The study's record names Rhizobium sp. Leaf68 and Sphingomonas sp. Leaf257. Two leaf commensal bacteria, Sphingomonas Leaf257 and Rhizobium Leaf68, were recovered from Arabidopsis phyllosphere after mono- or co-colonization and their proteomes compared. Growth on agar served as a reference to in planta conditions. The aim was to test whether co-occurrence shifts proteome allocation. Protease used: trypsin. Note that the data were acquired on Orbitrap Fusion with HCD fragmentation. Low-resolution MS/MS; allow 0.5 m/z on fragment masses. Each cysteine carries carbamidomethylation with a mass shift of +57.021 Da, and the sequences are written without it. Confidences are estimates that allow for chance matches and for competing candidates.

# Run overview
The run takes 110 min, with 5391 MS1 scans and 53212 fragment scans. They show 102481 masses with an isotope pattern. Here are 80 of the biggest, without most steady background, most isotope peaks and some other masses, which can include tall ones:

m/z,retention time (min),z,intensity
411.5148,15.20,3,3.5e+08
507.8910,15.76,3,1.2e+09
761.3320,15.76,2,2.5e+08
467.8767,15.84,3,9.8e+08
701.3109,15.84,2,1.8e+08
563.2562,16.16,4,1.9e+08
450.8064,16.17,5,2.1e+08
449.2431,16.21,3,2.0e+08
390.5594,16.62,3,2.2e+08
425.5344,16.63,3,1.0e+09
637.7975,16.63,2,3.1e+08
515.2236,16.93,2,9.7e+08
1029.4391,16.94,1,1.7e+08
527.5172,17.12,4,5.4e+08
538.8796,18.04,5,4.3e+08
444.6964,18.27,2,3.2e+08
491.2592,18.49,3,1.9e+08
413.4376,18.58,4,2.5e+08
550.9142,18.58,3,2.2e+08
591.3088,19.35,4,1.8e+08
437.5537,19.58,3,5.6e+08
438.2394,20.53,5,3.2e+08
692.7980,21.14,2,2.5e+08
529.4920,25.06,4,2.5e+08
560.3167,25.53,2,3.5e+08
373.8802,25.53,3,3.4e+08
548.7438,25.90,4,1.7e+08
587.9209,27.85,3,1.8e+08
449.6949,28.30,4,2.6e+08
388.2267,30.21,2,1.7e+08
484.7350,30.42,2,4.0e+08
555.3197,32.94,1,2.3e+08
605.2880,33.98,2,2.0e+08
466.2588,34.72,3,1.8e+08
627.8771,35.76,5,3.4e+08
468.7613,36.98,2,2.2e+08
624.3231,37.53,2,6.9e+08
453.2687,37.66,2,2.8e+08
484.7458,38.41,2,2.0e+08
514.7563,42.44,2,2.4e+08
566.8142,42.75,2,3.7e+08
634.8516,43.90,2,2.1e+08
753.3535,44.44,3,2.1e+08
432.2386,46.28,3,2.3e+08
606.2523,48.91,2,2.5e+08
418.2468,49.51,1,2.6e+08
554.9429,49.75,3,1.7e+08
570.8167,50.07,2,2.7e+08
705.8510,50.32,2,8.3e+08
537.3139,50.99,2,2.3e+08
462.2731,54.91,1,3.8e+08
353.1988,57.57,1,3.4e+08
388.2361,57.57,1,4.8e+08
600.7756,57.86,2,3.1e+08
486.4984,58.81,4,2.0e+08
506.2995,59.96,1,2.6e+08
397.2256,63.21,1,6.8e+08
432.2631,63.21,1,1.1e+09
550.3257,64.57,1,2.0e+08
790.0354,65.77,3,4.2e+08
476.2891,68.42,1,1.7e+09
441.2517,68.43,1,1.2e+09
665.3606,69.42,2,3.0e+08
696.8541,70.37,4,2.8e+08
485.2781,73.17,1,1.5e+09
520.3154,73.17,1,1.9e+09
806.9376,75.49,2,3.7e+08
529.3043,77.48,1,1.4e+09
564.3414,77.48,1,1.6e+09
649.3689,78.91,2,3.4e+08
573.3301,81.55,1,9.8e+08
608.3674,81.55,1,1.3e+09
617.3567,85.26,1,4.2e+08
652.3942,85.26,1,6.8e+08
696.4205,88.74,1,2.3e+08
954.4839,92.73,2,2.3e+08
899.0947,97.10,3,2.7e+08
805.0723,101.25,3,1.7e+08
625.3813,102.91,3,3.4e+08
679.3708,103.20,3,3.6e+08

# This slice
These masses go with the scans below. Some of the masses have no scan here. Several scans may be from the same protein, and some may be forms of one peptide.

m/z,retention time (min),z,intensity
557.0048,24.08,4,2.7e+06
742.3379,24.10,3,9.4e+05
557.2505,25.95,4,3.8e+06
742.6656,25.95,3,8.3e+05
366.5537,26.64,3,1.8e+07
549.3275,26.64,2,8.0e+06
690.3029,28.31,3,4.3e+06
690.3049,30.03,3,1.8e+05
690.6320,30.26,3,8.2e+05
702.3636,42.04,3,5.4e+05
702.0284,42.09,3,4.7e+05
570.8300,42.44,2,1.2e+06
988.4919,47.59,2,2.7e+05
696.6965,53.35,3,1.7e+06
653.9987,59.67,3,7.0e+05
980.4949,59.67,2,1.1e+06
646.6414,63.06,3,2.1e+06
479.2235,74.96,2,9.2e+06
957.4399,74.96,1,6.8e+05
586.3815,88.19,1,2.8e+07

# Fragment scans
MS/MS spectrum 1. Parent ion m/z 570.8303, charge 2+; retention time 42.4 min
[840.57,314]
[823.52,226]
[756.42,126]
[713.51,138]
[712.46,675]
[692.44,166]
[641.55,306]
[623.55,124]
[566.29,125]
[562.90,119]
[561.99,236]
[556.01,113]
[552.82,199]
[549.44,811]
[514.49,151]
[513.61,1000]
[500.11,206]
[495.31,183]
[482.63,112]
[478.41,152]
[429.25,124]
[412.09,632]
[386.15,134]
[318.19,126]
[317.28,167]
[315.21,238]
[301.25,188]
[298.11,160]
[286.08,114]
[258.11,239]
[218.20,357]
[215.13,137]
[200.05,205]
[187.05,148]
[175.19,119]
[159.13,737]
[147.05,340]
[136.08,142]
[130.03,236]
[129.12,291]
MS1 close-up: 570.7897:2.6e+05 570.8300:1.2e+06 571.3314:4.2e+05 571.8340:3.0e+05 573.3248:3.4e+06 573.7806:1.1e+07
Possible sequences:
  [Carbamyl]-AWQAKPVVAK - fairly high, 85%
  anything else - very low, 15%
Fragment ions: y1 +K (147.05); y2 +A (218.20); y3 +V (317.28); y5 +PV (513.61); y6 +K (641.55); y7 +A (712.46); y8 +Q (840.57); b2 +[Carbamyl]-AW (301.25); b3 +Q (429.25); b4 +A (500.11); y1-H2O (129.12); y8-NH3 (823.52); precursor-H2O++ (561.99); imm(W) (159.13); y5 M+1 (514.49); y7 M+1 (713.51)

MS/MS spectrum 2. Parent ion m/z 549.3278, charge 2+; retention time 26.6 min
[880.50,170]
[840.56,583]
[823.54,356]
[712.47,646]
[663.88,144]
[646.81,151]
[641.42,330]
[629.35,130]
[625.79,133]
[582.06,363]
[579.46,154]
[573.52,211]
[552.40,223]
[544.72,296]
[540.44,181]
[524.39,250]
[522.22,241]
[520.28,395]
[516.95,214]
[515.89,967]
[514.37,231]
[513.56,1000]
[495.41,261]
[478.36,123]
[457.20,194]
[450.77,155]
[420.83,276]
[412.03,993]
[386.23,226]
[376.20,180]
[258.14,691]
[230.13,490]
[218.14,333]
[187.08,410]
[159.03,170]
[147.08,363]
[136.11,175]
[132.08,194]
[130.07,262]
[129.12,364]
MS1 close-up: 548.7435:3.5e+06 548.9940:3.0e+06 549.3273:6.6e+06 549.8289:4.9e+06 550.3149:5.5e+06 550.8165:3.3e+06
Relative to scan 1, this peptide measures about 43.00 Da lighter. Shared peaks include that scan's y1, y2, y6, y7 and y8. Moved by the same mass: that scan's b2 to 258.14, b3 to 386.23, b4 to 457.20.
Possible sequences:
  AWQAKPVVAK - high, 99%
Fragment ions: y1 +K (147.08); y2 +A (218.14); y6 (641.42); y7 +A (712.47); y8 +Q (840.56); y8++ (420.83); b2 +AW (258.14); b3 +Q (386.23); b4 +A (457.20); b8 (880.50); y1-H2O (129.12); a2 (230.13); precursor-H2O++ (540.44); imm(W) (159.03)

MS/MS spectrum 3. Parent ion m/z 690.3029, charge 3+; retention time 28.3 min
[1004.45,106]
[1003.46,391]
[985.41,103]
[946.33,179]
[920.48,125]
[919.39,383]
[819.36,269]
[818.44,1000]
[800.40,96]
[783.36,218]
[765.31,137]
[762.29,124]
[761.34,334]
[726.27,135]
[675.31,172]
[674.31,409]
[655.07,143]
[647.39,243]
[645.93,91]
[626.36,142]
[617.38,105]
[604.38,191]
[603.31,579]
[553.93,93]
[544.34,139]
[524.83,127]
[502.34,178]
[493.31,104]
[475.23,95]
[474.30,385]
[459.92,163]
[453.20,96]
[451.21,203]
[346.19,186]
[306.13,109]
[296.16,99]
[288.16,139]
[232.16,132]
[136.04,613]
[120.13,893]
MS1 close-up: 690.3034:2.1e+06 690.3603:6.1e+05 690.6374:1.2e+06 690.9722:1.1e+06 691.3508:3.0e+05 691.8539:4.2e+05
Possible sequences:
  TGHTEEAGYGFTGSAEQNGR - high, 99%
Fragment ions: y2 +GR (232.16); y3 +N (346.19); y4 +Q (474.30); y5 +E (603.31); y6 +A (674.31); y7 +S (761.34); y8 +G (818.44); y9 +T (919.39); b3 +TGH (296.16); b7 (726.27); b8 +G (783.36); b9 +Y (946.33); b10 +G (1003.46); b10++ (502.34); b12++ +FT (626.36); y8-H2O (800.40); y10-H2O++ (524.83); b8-H2O (765.31); b10-H2O (985.41); b10-H2O++ (493.31); b12-H2O++ (617.38); b13-H2O++ (645.93); imm(F) (120.13); imm(Y) (136.04); y4 M+1 (475.23); y5 M+1 (604.38); y6 M+1 (675.31); y7 M+1 (762.29); y8 M+1 (819.36); y9 M+1 (920.48); b10 M+1 (1004.45)

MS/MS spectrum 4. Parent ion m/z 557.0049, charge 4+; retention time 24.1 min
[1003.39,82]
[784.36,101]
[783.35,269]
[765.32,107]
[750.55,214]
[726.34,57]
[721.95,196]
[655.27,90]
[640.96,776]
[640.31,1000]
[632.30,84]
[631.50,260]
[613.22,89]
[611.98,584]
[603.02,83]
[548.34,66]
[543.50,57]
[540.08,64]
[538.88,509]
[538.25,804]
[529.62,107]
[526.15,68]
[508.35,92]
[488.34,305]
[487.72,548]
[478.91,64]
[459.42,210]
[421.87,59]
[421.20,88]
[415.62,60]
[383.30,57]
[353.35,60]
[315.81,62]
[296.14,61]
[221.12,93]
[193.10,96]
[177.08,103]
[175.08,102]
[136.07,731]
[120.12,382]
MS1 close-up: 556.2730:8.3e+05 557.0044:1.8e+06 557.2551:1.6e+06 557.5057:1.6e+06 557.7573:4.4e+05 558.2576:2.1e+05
Against scan 3, this peptide measures about 156.10 Da heavier. The peaks in common include scan 3's b3, b7, b8 and b10.
Possible sequences:
  TGHTEEAGYGFTGSAEQNGRR - high, 99%
Fragment ions: y1 +R (175.08); y5++ (315.81); y7++ +AE (415.62); y8++ +S (459.42); y9++ +G (487.72); y10++ +T (538.25); y11++ +F (611.98); y12++ +G (640.31); y13++ +Y (721.95); y14++ +G (750.55); b3 +TGH (296.14); b5 +TE (526.15); b6 +E (655.27); b7 +A (726.34); b8 +G (783.35); b10 +YG (1003.39); y11-H2O++ (603.02); y12-H2O++ (631.50); b5-H2O (508.35); b8-H2O (765.32); imm(F) (120.12); imm(Y) (136.07); b8 M+1 (784.36)

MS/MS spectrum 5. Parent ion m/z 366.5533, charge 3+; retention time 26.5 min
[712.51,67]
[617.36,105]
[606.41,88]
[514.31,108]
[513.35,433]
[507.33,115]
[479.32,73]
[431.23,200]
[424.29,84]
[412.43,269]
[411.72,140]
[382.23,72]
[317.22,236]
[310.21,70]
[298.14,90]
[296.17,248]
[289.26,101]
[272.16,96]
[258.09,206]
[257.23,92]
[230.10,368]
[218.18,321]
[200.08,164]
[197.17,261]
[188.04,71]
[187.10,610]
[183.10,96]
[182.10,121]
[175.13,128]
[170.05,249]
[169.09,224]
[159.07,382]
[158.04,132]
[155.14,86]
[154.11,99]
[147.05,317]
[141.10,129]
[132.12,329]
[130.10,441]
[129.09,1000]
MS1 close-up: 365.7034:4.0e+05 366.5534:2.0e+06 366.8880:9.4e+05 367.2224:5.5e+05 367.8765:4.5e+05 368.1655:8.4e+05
The same neutral mass as scan 2, in a different charge state and at about the same time. Shared peaks include scan 2's b2, y1, y2 and y7.
Possible sequences:
  AWQAKPVVAK - high, 99%
Fragment ions: y1 +K (147.05); y2 +A (218.18); y3 +V (317.22); y5 +PV (513.35); y5++ (257.23); y7 +AK (712.51); b2 +AW (258.09); y1-H2O (129.09); b7-H2O++ (382.23); a2 (230.10); imm(W) (159.07); y5 M+1 (514.31)

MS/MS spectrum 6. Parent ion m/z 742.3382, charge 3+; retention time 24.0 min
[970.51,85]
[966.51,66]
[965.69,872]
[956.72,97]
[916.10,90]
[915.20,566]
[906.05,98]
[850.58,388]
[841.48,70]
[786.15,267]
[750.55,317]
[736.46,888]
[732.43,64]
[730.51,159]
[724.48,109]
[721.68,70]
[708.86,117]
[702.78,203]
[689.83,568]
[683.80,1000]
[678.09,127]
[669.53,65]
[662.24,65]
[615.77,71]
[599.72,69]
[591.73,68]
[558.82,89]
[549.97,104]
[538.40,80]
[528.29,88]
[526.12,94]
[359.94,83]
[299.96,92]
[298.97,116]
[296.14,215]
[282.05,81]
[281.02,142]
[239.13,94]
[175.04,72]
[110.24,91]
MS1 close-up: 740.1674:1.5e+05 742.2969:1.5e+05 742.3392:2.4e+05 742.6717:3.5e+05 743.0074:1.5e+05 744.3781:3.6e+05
The same neutral mass as scan 4, at another charge and at about the same time. Shared peaks include that scan's b3, b5, y1, y10++, y13++ and y14++.
Possible sequences:
  TGHTEEAGYGFTGSAEQNGRR - fairly high, 90%
Fragment ions: y1 +R (175.04); y10++ (538.40); y13++ +YGF (721.68); y14++ +G (750.55); y15++ +A (786.15); y16++ +E (850.58); y17++ +E (915.20); y18++ +T (965.69); y19+++ +H (689.83); y20+++ +G (708.86); b3 +TGH (296.14); b5 +TE (526.12); y16-H2O++ (841.48); y17-H2O++ (906.05); precursor-H2O+++ (736.46); imm(H) (110.24)

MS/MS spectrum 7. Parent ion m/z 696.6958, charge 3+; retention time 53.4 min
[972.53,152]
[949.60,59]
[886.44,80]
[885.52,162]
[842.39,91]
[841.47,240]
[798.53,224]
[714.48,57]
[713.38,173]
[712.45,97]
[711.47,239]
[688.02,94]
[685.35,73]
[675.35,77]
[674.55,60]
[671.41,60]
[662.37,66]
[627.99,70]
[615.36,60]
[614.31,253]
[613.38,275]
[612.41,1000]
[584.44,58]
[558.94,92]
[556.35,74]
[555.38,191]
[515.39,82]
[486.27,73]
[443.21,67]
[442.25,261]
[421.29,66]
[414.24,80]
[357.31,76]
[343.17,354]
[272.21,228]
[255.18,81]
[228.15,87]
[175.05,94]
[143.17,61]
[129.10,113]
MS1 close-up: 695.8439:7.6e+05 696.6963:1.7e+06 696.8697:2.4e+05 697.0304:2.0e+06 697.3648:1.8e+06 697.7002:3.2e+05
Possible sequences:
  KVADAEVQMGSSSSVGLVAPR - high, 99%
Fragment ions: y1 +R (175.05); y2 +P (272.21); y3 +A (343.17); y4 +V (442.25); y5 +L (555.38); y6 +G (612.41); y7 +V (711.47); y8 +S (798.53); y9 +S (885.52); b2 +KV (228.15); b4 +AD (414.24); b7 +AEV (713.38); b7++ (357.31); b8 +Q (841.47); b8++ (421.29); b10++ +MG (515.39); y2-NH3 (255.18); a7 (685.35); y12++ or b11++ (558.94); b9 or y10 (972.53); y5 M+1 (556.35); y6 M+1 (613.38); y7 M+1 (712.45); b7 M+1 (714.48); b8 M+1 (842.39); y9 M+1 (886.44)

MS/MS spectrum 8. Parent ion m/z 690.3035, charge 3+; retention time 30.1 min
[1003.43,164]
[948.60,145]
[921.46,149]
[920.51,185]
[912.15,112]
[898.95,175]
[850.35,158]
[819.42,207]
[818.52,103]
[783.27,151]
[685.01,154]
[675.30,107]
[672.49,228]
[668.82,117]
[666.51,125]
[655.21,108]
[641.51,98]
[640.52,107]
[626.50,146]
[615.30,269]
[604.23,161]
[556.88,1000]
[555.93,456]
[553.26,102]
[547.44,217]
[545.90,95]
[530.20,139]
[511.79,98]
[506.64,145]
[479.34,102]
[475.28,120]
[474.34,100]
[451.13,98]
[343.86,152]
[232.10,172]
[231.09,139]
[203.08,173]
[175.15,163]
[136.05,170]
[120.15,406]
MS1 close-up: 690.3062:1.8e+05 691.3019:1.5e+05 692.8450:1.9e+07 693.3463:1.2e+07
Same precursor as scan 3, but 2 min later. The peaks in common include scan 3's b8, b10, b12++, y2, y4 and y8.
Possible sequences:
  TGHTEEAGYGFTGSAEQNGR - fairly high, 90%
Fragment ions: y1 +R (175.15); y2 +G (232.10); y4 +QN (474.34); y8 (818.52); y13++ (672.49); b6 (655.21); b8 +AG (783.27); b10 +YG (1003.43); b12++ +FT (626.50); imm(F) (120.15); imm(Y) (136.05)

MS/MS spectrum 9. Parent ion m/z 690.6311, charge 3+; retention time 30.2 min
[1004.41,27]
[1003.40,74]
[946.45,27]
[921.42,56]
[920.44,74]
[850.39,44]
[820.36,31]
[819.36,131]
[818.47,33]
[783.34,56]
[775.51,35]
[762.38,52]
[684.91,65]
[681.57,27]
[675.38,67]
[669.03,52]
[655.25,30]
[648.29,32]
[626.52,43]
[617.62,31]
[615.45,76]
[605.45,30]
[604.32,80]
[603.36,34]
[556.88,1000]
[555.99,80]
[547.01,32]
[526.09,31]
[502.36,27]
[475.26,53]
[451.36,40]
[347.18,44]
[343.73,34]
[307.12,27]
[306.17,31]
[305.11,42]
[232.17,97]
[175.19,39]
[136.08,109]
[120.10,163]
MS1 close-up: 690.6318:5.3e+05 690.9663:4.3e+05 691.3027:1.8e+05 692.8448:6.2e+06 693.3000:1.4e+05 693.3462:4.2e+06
Compared with scan 8, the neutral mass is about 0.98 Da heavier. The peaks in common include scan 8's b6, b8, b10, b12++, y1 and y2.
Possible sequences:
  TGHTEEAGYGFTGSAEQN[Deamidated]GR - fairly high, 90%
Fragment ions: y1 +R (175.19); y2 +G (232.17); y3 +N[Deamidated] (347.18); y4 +Q (475.26); y5 +E (604.32); y6 +A (675.38); y7 +S (762.38); y8 +G (819.36); y9 +T (920.44); b6 (655.25); b8 +AG (783.34); b9 +Y (946.45); b10 +G (1003.40); b10++ (502.36); b12++ +FT (626.52); imm(F) (120.10); imm(Y) (136.08); y5 M+1 (605.45); y8 M+1 (820.36); b10 M+1 (1004.41)

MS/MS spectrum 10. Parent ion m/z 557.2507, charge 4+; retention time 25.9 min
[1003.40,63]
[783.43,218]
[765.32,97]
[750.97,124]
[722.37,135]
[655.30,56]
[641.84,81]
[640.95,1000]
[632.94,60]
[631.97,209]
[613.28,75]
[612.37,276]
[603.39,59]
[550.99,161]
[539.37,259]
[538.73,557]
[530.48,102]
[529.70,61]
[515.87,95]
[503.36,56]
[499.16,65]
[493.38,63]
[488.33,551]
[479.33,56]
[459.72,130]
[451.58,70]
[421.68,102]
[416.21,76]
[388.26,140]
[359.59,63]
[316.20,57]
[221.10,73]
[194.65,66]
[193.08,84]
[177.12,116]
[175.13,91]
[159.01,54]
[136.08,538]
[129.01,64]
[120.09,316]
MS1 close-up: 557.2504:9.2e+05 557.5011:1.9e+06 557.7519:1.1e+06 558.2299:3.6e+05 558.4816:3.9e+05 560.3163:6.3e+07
Compared with scan 6, the neutral mass is about 0.98 Da heavier. The peaks in common include that scan's y1, y10++ and y14++.
Possible sequences:
  TGHTEEAGYGFTGSAEQN[Deamidated]GRR - high, 98%
Fragment ions: y1 +R (175.13); y3 +GR (388.26); y3++ (194.65); y4 +N[Deamidated] (503.36); y5++ +Q (316.20); y7++ +AE (416.21); y8++ +S (459.72); y9++ +G (488.33); y10++ +T (538.73); y10+++ (359.59); y11++ +F (612.37); y12++ +G (640.95); y13++ +Y (722.37); y14++ +G (750.97); b2 +TG (159.01); b6 (655.30); b8 +AG (783.43); b10 +YG (1003.40); y10-H2O++ (529.70); y11-H2O++ (603.39); y12-H2O++ (631.97); b8-H2O (765.32); b10-H2O++ (493.38); imm(F) (120.09); imm(Y) (136.08)

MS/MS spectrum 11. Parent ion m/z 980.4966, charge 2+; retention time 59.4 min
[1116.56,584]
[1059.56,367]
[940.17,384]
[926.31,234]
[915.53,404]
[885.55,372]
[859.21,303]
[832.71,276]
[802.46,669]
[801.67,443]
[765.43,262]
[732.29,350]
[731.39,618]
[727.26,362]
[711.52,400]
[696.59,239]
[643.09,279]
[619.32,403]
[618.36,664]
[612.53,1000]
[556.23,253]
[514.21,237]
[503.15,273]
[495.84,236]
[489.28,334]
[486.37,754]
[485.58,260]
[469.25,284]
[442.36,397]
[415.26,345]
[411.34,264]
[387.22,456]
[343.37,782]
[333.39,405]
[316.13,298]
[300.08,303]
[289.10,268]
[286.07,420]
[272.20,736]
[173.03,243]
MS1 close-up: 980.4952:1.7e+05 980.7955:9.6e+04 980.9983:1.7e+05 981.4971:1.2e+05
Compared with scan 7, the neutral mass is about 128.09 Da lighter. Recurring here: scan 7's y2, y3, y4, y6, y7 and y9. Moved by the same mass: scan 7's b4 to 286.07 (b3 here).
Possible sequences:
  VADAEVQMGSSSSVGLVAPR - high, 99%
Fragment ions: y2 +PR (272.20); y3 +A (343.37); y4 +V (442.36); y6 +GL (612.53); y7 +V (711.52); y9 +SS (885.55); y11 +SS (1059.56); y12 +G (1116.56); y16++ (802.46); b3 +VAD (286.07); b5 +AE (486.37); b5-NH3 (469.25); b7-NH3 (696.59)

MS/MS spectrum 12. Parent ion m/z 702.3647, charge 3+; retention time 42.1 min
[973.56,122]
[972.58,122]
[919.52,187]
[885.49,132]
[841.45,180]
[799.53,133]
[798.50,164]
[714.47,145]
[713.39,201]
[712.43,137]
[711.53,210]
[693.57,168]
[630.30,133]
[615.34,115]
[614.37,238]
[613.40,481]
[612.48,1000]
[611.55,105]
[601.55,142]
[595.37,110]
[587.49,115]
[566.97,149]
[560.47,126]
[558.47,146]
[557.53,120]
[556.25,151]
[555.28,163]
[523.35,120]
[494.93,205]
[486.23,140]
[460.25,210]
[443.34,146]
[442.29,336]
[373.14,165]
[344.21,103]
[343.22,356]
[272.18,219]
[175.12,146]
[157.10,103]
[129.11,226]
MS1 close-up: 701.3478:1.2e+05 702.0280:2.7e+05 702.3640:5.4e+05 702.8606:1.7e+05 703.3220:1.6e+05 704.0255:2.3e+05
Possible sequences:
  KVADAEVQM[Oxidation]GSSSSVGLVAPR isolated at M+1 - high, 99%
Fragment ions: y1 +R (175.12); y2 +P (272.18); y3 +A (343.22); y4 +V (442.29); y5 +L (555.28); y6 +G (612.48); y7 +V (711.53); y8 +S (798.50); y9 +S (885.49); y10 +S (972.58); b7 (713.39); b8 +Q (841.45); b9++ +M[Oxidation] (494.93); b10++ +G (523.35); b11++ +S (566.97); y1-H2O (157.10); y6-NH3 (595.37); y6 M+1 (613.40)

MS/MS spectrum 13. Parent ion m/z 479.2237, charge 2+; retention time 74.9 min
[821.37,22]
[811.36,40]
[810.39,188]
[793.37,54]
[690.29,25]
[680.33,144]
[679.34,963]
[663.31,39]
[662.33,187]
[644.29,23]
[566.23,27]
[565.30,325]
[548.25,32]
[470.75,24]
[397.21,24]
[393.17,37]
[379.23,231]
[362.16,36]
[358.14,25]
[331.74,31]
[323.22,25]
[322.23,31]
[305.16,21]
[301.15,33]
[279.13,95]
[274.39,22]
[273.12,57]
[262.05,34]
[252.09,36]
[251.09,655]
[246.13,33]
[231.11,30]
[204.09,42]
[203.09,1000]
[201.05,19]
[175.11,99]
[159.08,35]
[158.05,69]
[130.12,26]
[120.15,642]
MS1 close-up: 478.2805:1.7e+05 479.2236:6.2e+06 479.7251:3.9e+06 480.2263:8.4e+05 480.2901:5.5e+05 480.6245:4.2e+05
Possible sequences:
  FMNWGFR - high, 99%
Fragment ions: y1 +R (175.11); y2 +F (322.23); y3 +G (379.23); y4 +W (565.30); y5 +N (679.34); y6 +M (810.39); b2 +FM (279.13); b3 +N (393.17); y1-NH3 (158.05); y2-NH3 (305.16); y3-NH3 (362.16); y4-NH3 (548.25); y5-NH3 (662.33); y6-NH3 (793.37); a2 (251.09); y4 M+1 (566.23); y5-NH3 M+1 (663.31); y5 M+1 (680.33); y6 M+1 (811.36)

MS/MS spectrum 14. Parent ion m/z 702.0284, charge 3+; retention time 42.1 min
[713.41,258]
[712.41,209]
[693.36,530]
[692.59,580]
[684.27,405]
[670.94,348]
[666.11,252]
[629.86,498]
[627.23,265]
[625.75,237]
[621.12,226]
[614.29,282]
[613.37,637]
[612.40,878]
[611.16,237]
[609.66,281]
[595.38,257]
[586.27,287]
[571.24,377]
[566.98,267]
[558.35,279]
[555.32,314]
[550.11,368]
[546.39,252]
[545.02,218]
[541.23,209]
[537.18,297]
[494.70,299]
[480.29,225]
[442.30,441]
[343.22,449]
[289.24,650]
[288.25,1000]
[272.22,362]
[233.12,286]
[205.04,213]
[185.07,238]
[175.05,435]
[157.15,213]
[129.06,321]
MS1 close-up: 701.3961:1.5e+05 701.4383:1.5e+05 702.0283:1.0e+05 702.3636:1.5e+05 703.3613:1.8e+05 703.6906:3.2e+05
Relative to scan 7, this peptide measures about 16.00 Da heavier. Recurring here: that scan's b7, y1, y2, y3, y4, y5 and y6.
Possible sequences:
  KVADAEVQM[Oxidation]GSSSSVGLVAPR - high, 99%
Fragment ions: y1 +R (175.05); y2 +P (272.22); y3 +A (343.22); y4 +V (442.30); y5 +L (555.32); y6 +G (612.40); b7 (713.41); b9++ +QM[Oxidation] (494.70); b11++ +GS (566.98); y1-H2O (157.15); y6-NH3 (595.38)

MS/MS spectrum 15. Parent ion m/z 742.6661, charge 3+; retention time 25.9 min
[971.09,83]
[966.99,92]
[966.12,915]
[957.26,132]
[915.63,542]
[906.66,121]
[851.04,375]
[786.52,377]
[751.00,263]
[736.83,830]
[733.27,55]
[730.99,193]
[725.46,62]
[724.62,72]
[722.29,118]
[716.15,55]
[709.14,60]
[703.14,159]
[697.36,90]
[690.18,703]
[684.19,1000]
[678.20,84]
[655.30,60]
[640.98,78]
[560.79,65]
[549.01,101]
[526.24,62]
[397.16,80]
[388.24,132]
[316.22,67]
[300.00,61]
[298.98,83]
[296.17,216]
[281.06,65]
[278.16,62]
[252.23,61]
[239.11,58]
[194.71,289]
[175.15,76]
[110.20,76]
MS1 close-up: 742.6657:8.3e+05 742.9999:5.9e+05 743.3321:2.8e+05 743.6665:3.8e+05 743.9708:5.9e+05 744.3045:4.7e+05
Same neutral mass as scan 10, at another charge and at about the same time. Recurring here: scan 10's b6, y1, y3, y3++, y5++, y12++, y13++ and y14++.
Possible sequences:
  TGHTEEAGYGFTGSAEQN[Deamidated]GRR - fairly high, 90%
Fragment ions: y1 +R (175.15); y3 +GR (388.24); y3++ (194.71); y4++ +N[Deamidated] (252.23); y5++ +Q (316.22); y12++ (640.98); y13++ +Y (722.29); y14++ +G (751.00); y15++ +A (786.52); y16++ +E (851.04); y17++ +E (915.63); y18++ +T (966.12); y19+++ +H (690.18); b3 +TGH (296.17); b4 +T (397.16); b5 +E (526.24); b6 +E (655.30); y17-H2O++ (906.66); y20-H2O+++ (703.14); b3-H2O (278.16); precursor-H2O+++ (736.83); imm(H) (110.20)

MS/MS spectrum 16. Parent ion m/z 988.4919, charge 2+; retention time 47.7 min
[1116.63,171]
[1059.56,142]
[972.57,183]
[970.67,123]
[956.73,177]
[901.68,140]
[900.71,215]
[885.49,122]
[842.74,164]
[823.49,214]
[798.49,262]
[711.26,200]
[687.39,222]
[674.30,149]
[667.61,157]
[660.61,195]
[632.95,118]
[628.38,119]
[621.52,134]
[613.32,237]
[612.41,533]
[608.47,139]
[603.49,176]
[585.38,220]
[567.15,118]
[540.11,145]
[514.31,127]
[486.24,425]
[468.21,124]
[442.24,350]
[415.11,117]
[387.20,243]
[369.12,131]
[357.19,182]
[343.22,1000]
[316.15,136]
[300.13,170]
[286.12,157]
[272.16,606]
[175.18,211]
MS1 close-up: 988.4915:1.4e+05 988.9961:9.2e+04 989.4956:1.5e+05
Relative to scan 11, this peptide measures about 15.99 Da heavier. Shared peaks include scan 11's b5, y2, y3, y4, y6, y9, y11 and y12.
Possible sequences:
  VADAEVQM[Oxidation]GSSSSVGLVAPR - high, 99%
Fragment ions: y1 +R (175.18); y2 +P (272.16); y3 +A (343.22); y4 +V (442.24); y6 +GL (612.41); y8 +SV (798.49); y9 +S (885.49); y10 +S (972.57); y11 +S (1059.56); y12 +G (1116.63); b3 +VAD (286.12); b4 +A (357.19); b5 +E (486.24); b6 +V (585.38); b5-H2O (468.21); y6 M+1 (613.32)

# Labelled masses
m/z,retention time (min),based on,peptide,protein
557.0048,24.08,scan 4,TGHTEEAGYGFTGSAEQNGRR,serine-type D-Ala-D-Ala carboxypeptidase (A0A7Y7UQT7)
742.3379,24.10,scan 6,TGHTEEAGYGFTGSAEQNGRR,serine-type D-Ala-D-Ala carboxypeptidase (A0A7Y7UQT7)
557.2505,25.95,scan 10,TGHTEEAGYGFTGSAEQN[Deamidated]GRR,serine-type D-Ala-D-Ala carboxypeptidase (A0A7Y7UQT7)
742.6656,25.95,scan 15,TGHTEEAGYGFTGSAEQN[Deamidated]GRR,serine-type D-Ala-D-Ala carboxypeptidase (A0A7Y7UQT7)
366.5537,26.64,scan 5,AWQAKPVVAK,serine-type D-Ala-D-Ala carboxypeptidase (A0A7Y7UQT7)
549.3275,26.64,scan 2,AWQAKPVVAK,serine-type D-Ala-D-Ala carboxypeptidase (A0A7Y7UQT7)
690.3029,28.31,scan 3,TGHTEEAGYGFTGSAEQNGR,serine-type D-Ala-D-Ala carboxypeptidase (A0A7Y7UQT7)
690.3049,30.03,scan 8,TGHTEEAGYGFTGSAEQNGR,serine-type D-Ala-D-Ala carboxypeptidase (A0A7Y7UQT7)
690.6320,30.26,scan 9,TGHTEEAGYGFTGSAEQN[Deamidated]GR,serine-type D-Ala-D-Ala carboxypeptidase (A0A7Y7UQT7)
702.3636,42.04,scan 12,KVADAEVQM[Oxidation]GSSSSVGLVAPR isolated at M+1,serine-type D-Ala-D-Ala carboxypeptidase (A0A7Y7UQT7)
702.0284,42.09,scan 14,KVADAEVQM[Oxidation]GSSSSVGLVAPR,serine-type D-Ala-D-Ala carboxypeptidase (A0A7Y7UQT7)
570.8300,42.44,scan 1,[Carbamyl]-AWQAKPVVAK,serine-type D-Ala-D-Ala carboxypeptidase (A0A7Y7UQT7)
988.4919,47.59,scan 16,VADAEVQM[Oxidation]GSSSSVGLVAPR,serine-type D-Ala-D-Ala carboxypeptidase (A0A7Y7UQT7)
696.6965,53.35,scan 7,KVADAEVQMGSSSSVGLVAPR,serine-type D-Ala-D-Ala carboxypeptidase (A0A7Y7UQT7)
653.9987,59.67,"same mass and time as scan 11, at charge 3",VADAEVQMGSSSSVGLVAPR,serine-type D-Ala-D-Ala carboxypeptidase (A0A7Y7UQT7)
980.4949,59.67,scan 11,VADAEVQMGSSSSVGLVAPR,serine-type D-Ala-D-Ala carboxypeptidase (A0A7Y7UQT7)
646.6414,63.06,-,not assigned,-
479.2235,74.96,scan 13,FMNWGFR,serine-type D-Ala-D-Ala carboxypeptidase (A0A7Y7UQT7)
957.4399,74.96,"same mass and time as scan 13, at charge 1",FMNWGFR,serine-type D-Ala-D-Ala carboxypeptidase (A0A7Y7UQT7)
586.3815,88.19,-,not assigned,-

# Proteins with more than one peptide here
- Scans 1, 2, 3, 4, 5, 6, 7, 8, 9, 10, 11, 12, 13, 14, 15 and 16: 6 peptides of serine-type D-Ala-D-Ala carboxypeptidase (HKX05_07025, A0A7Y7UQT7, Sphingomonas sanguinis). These scans cover residues 235-255, 276-292 and 295-315 of its 390 residues.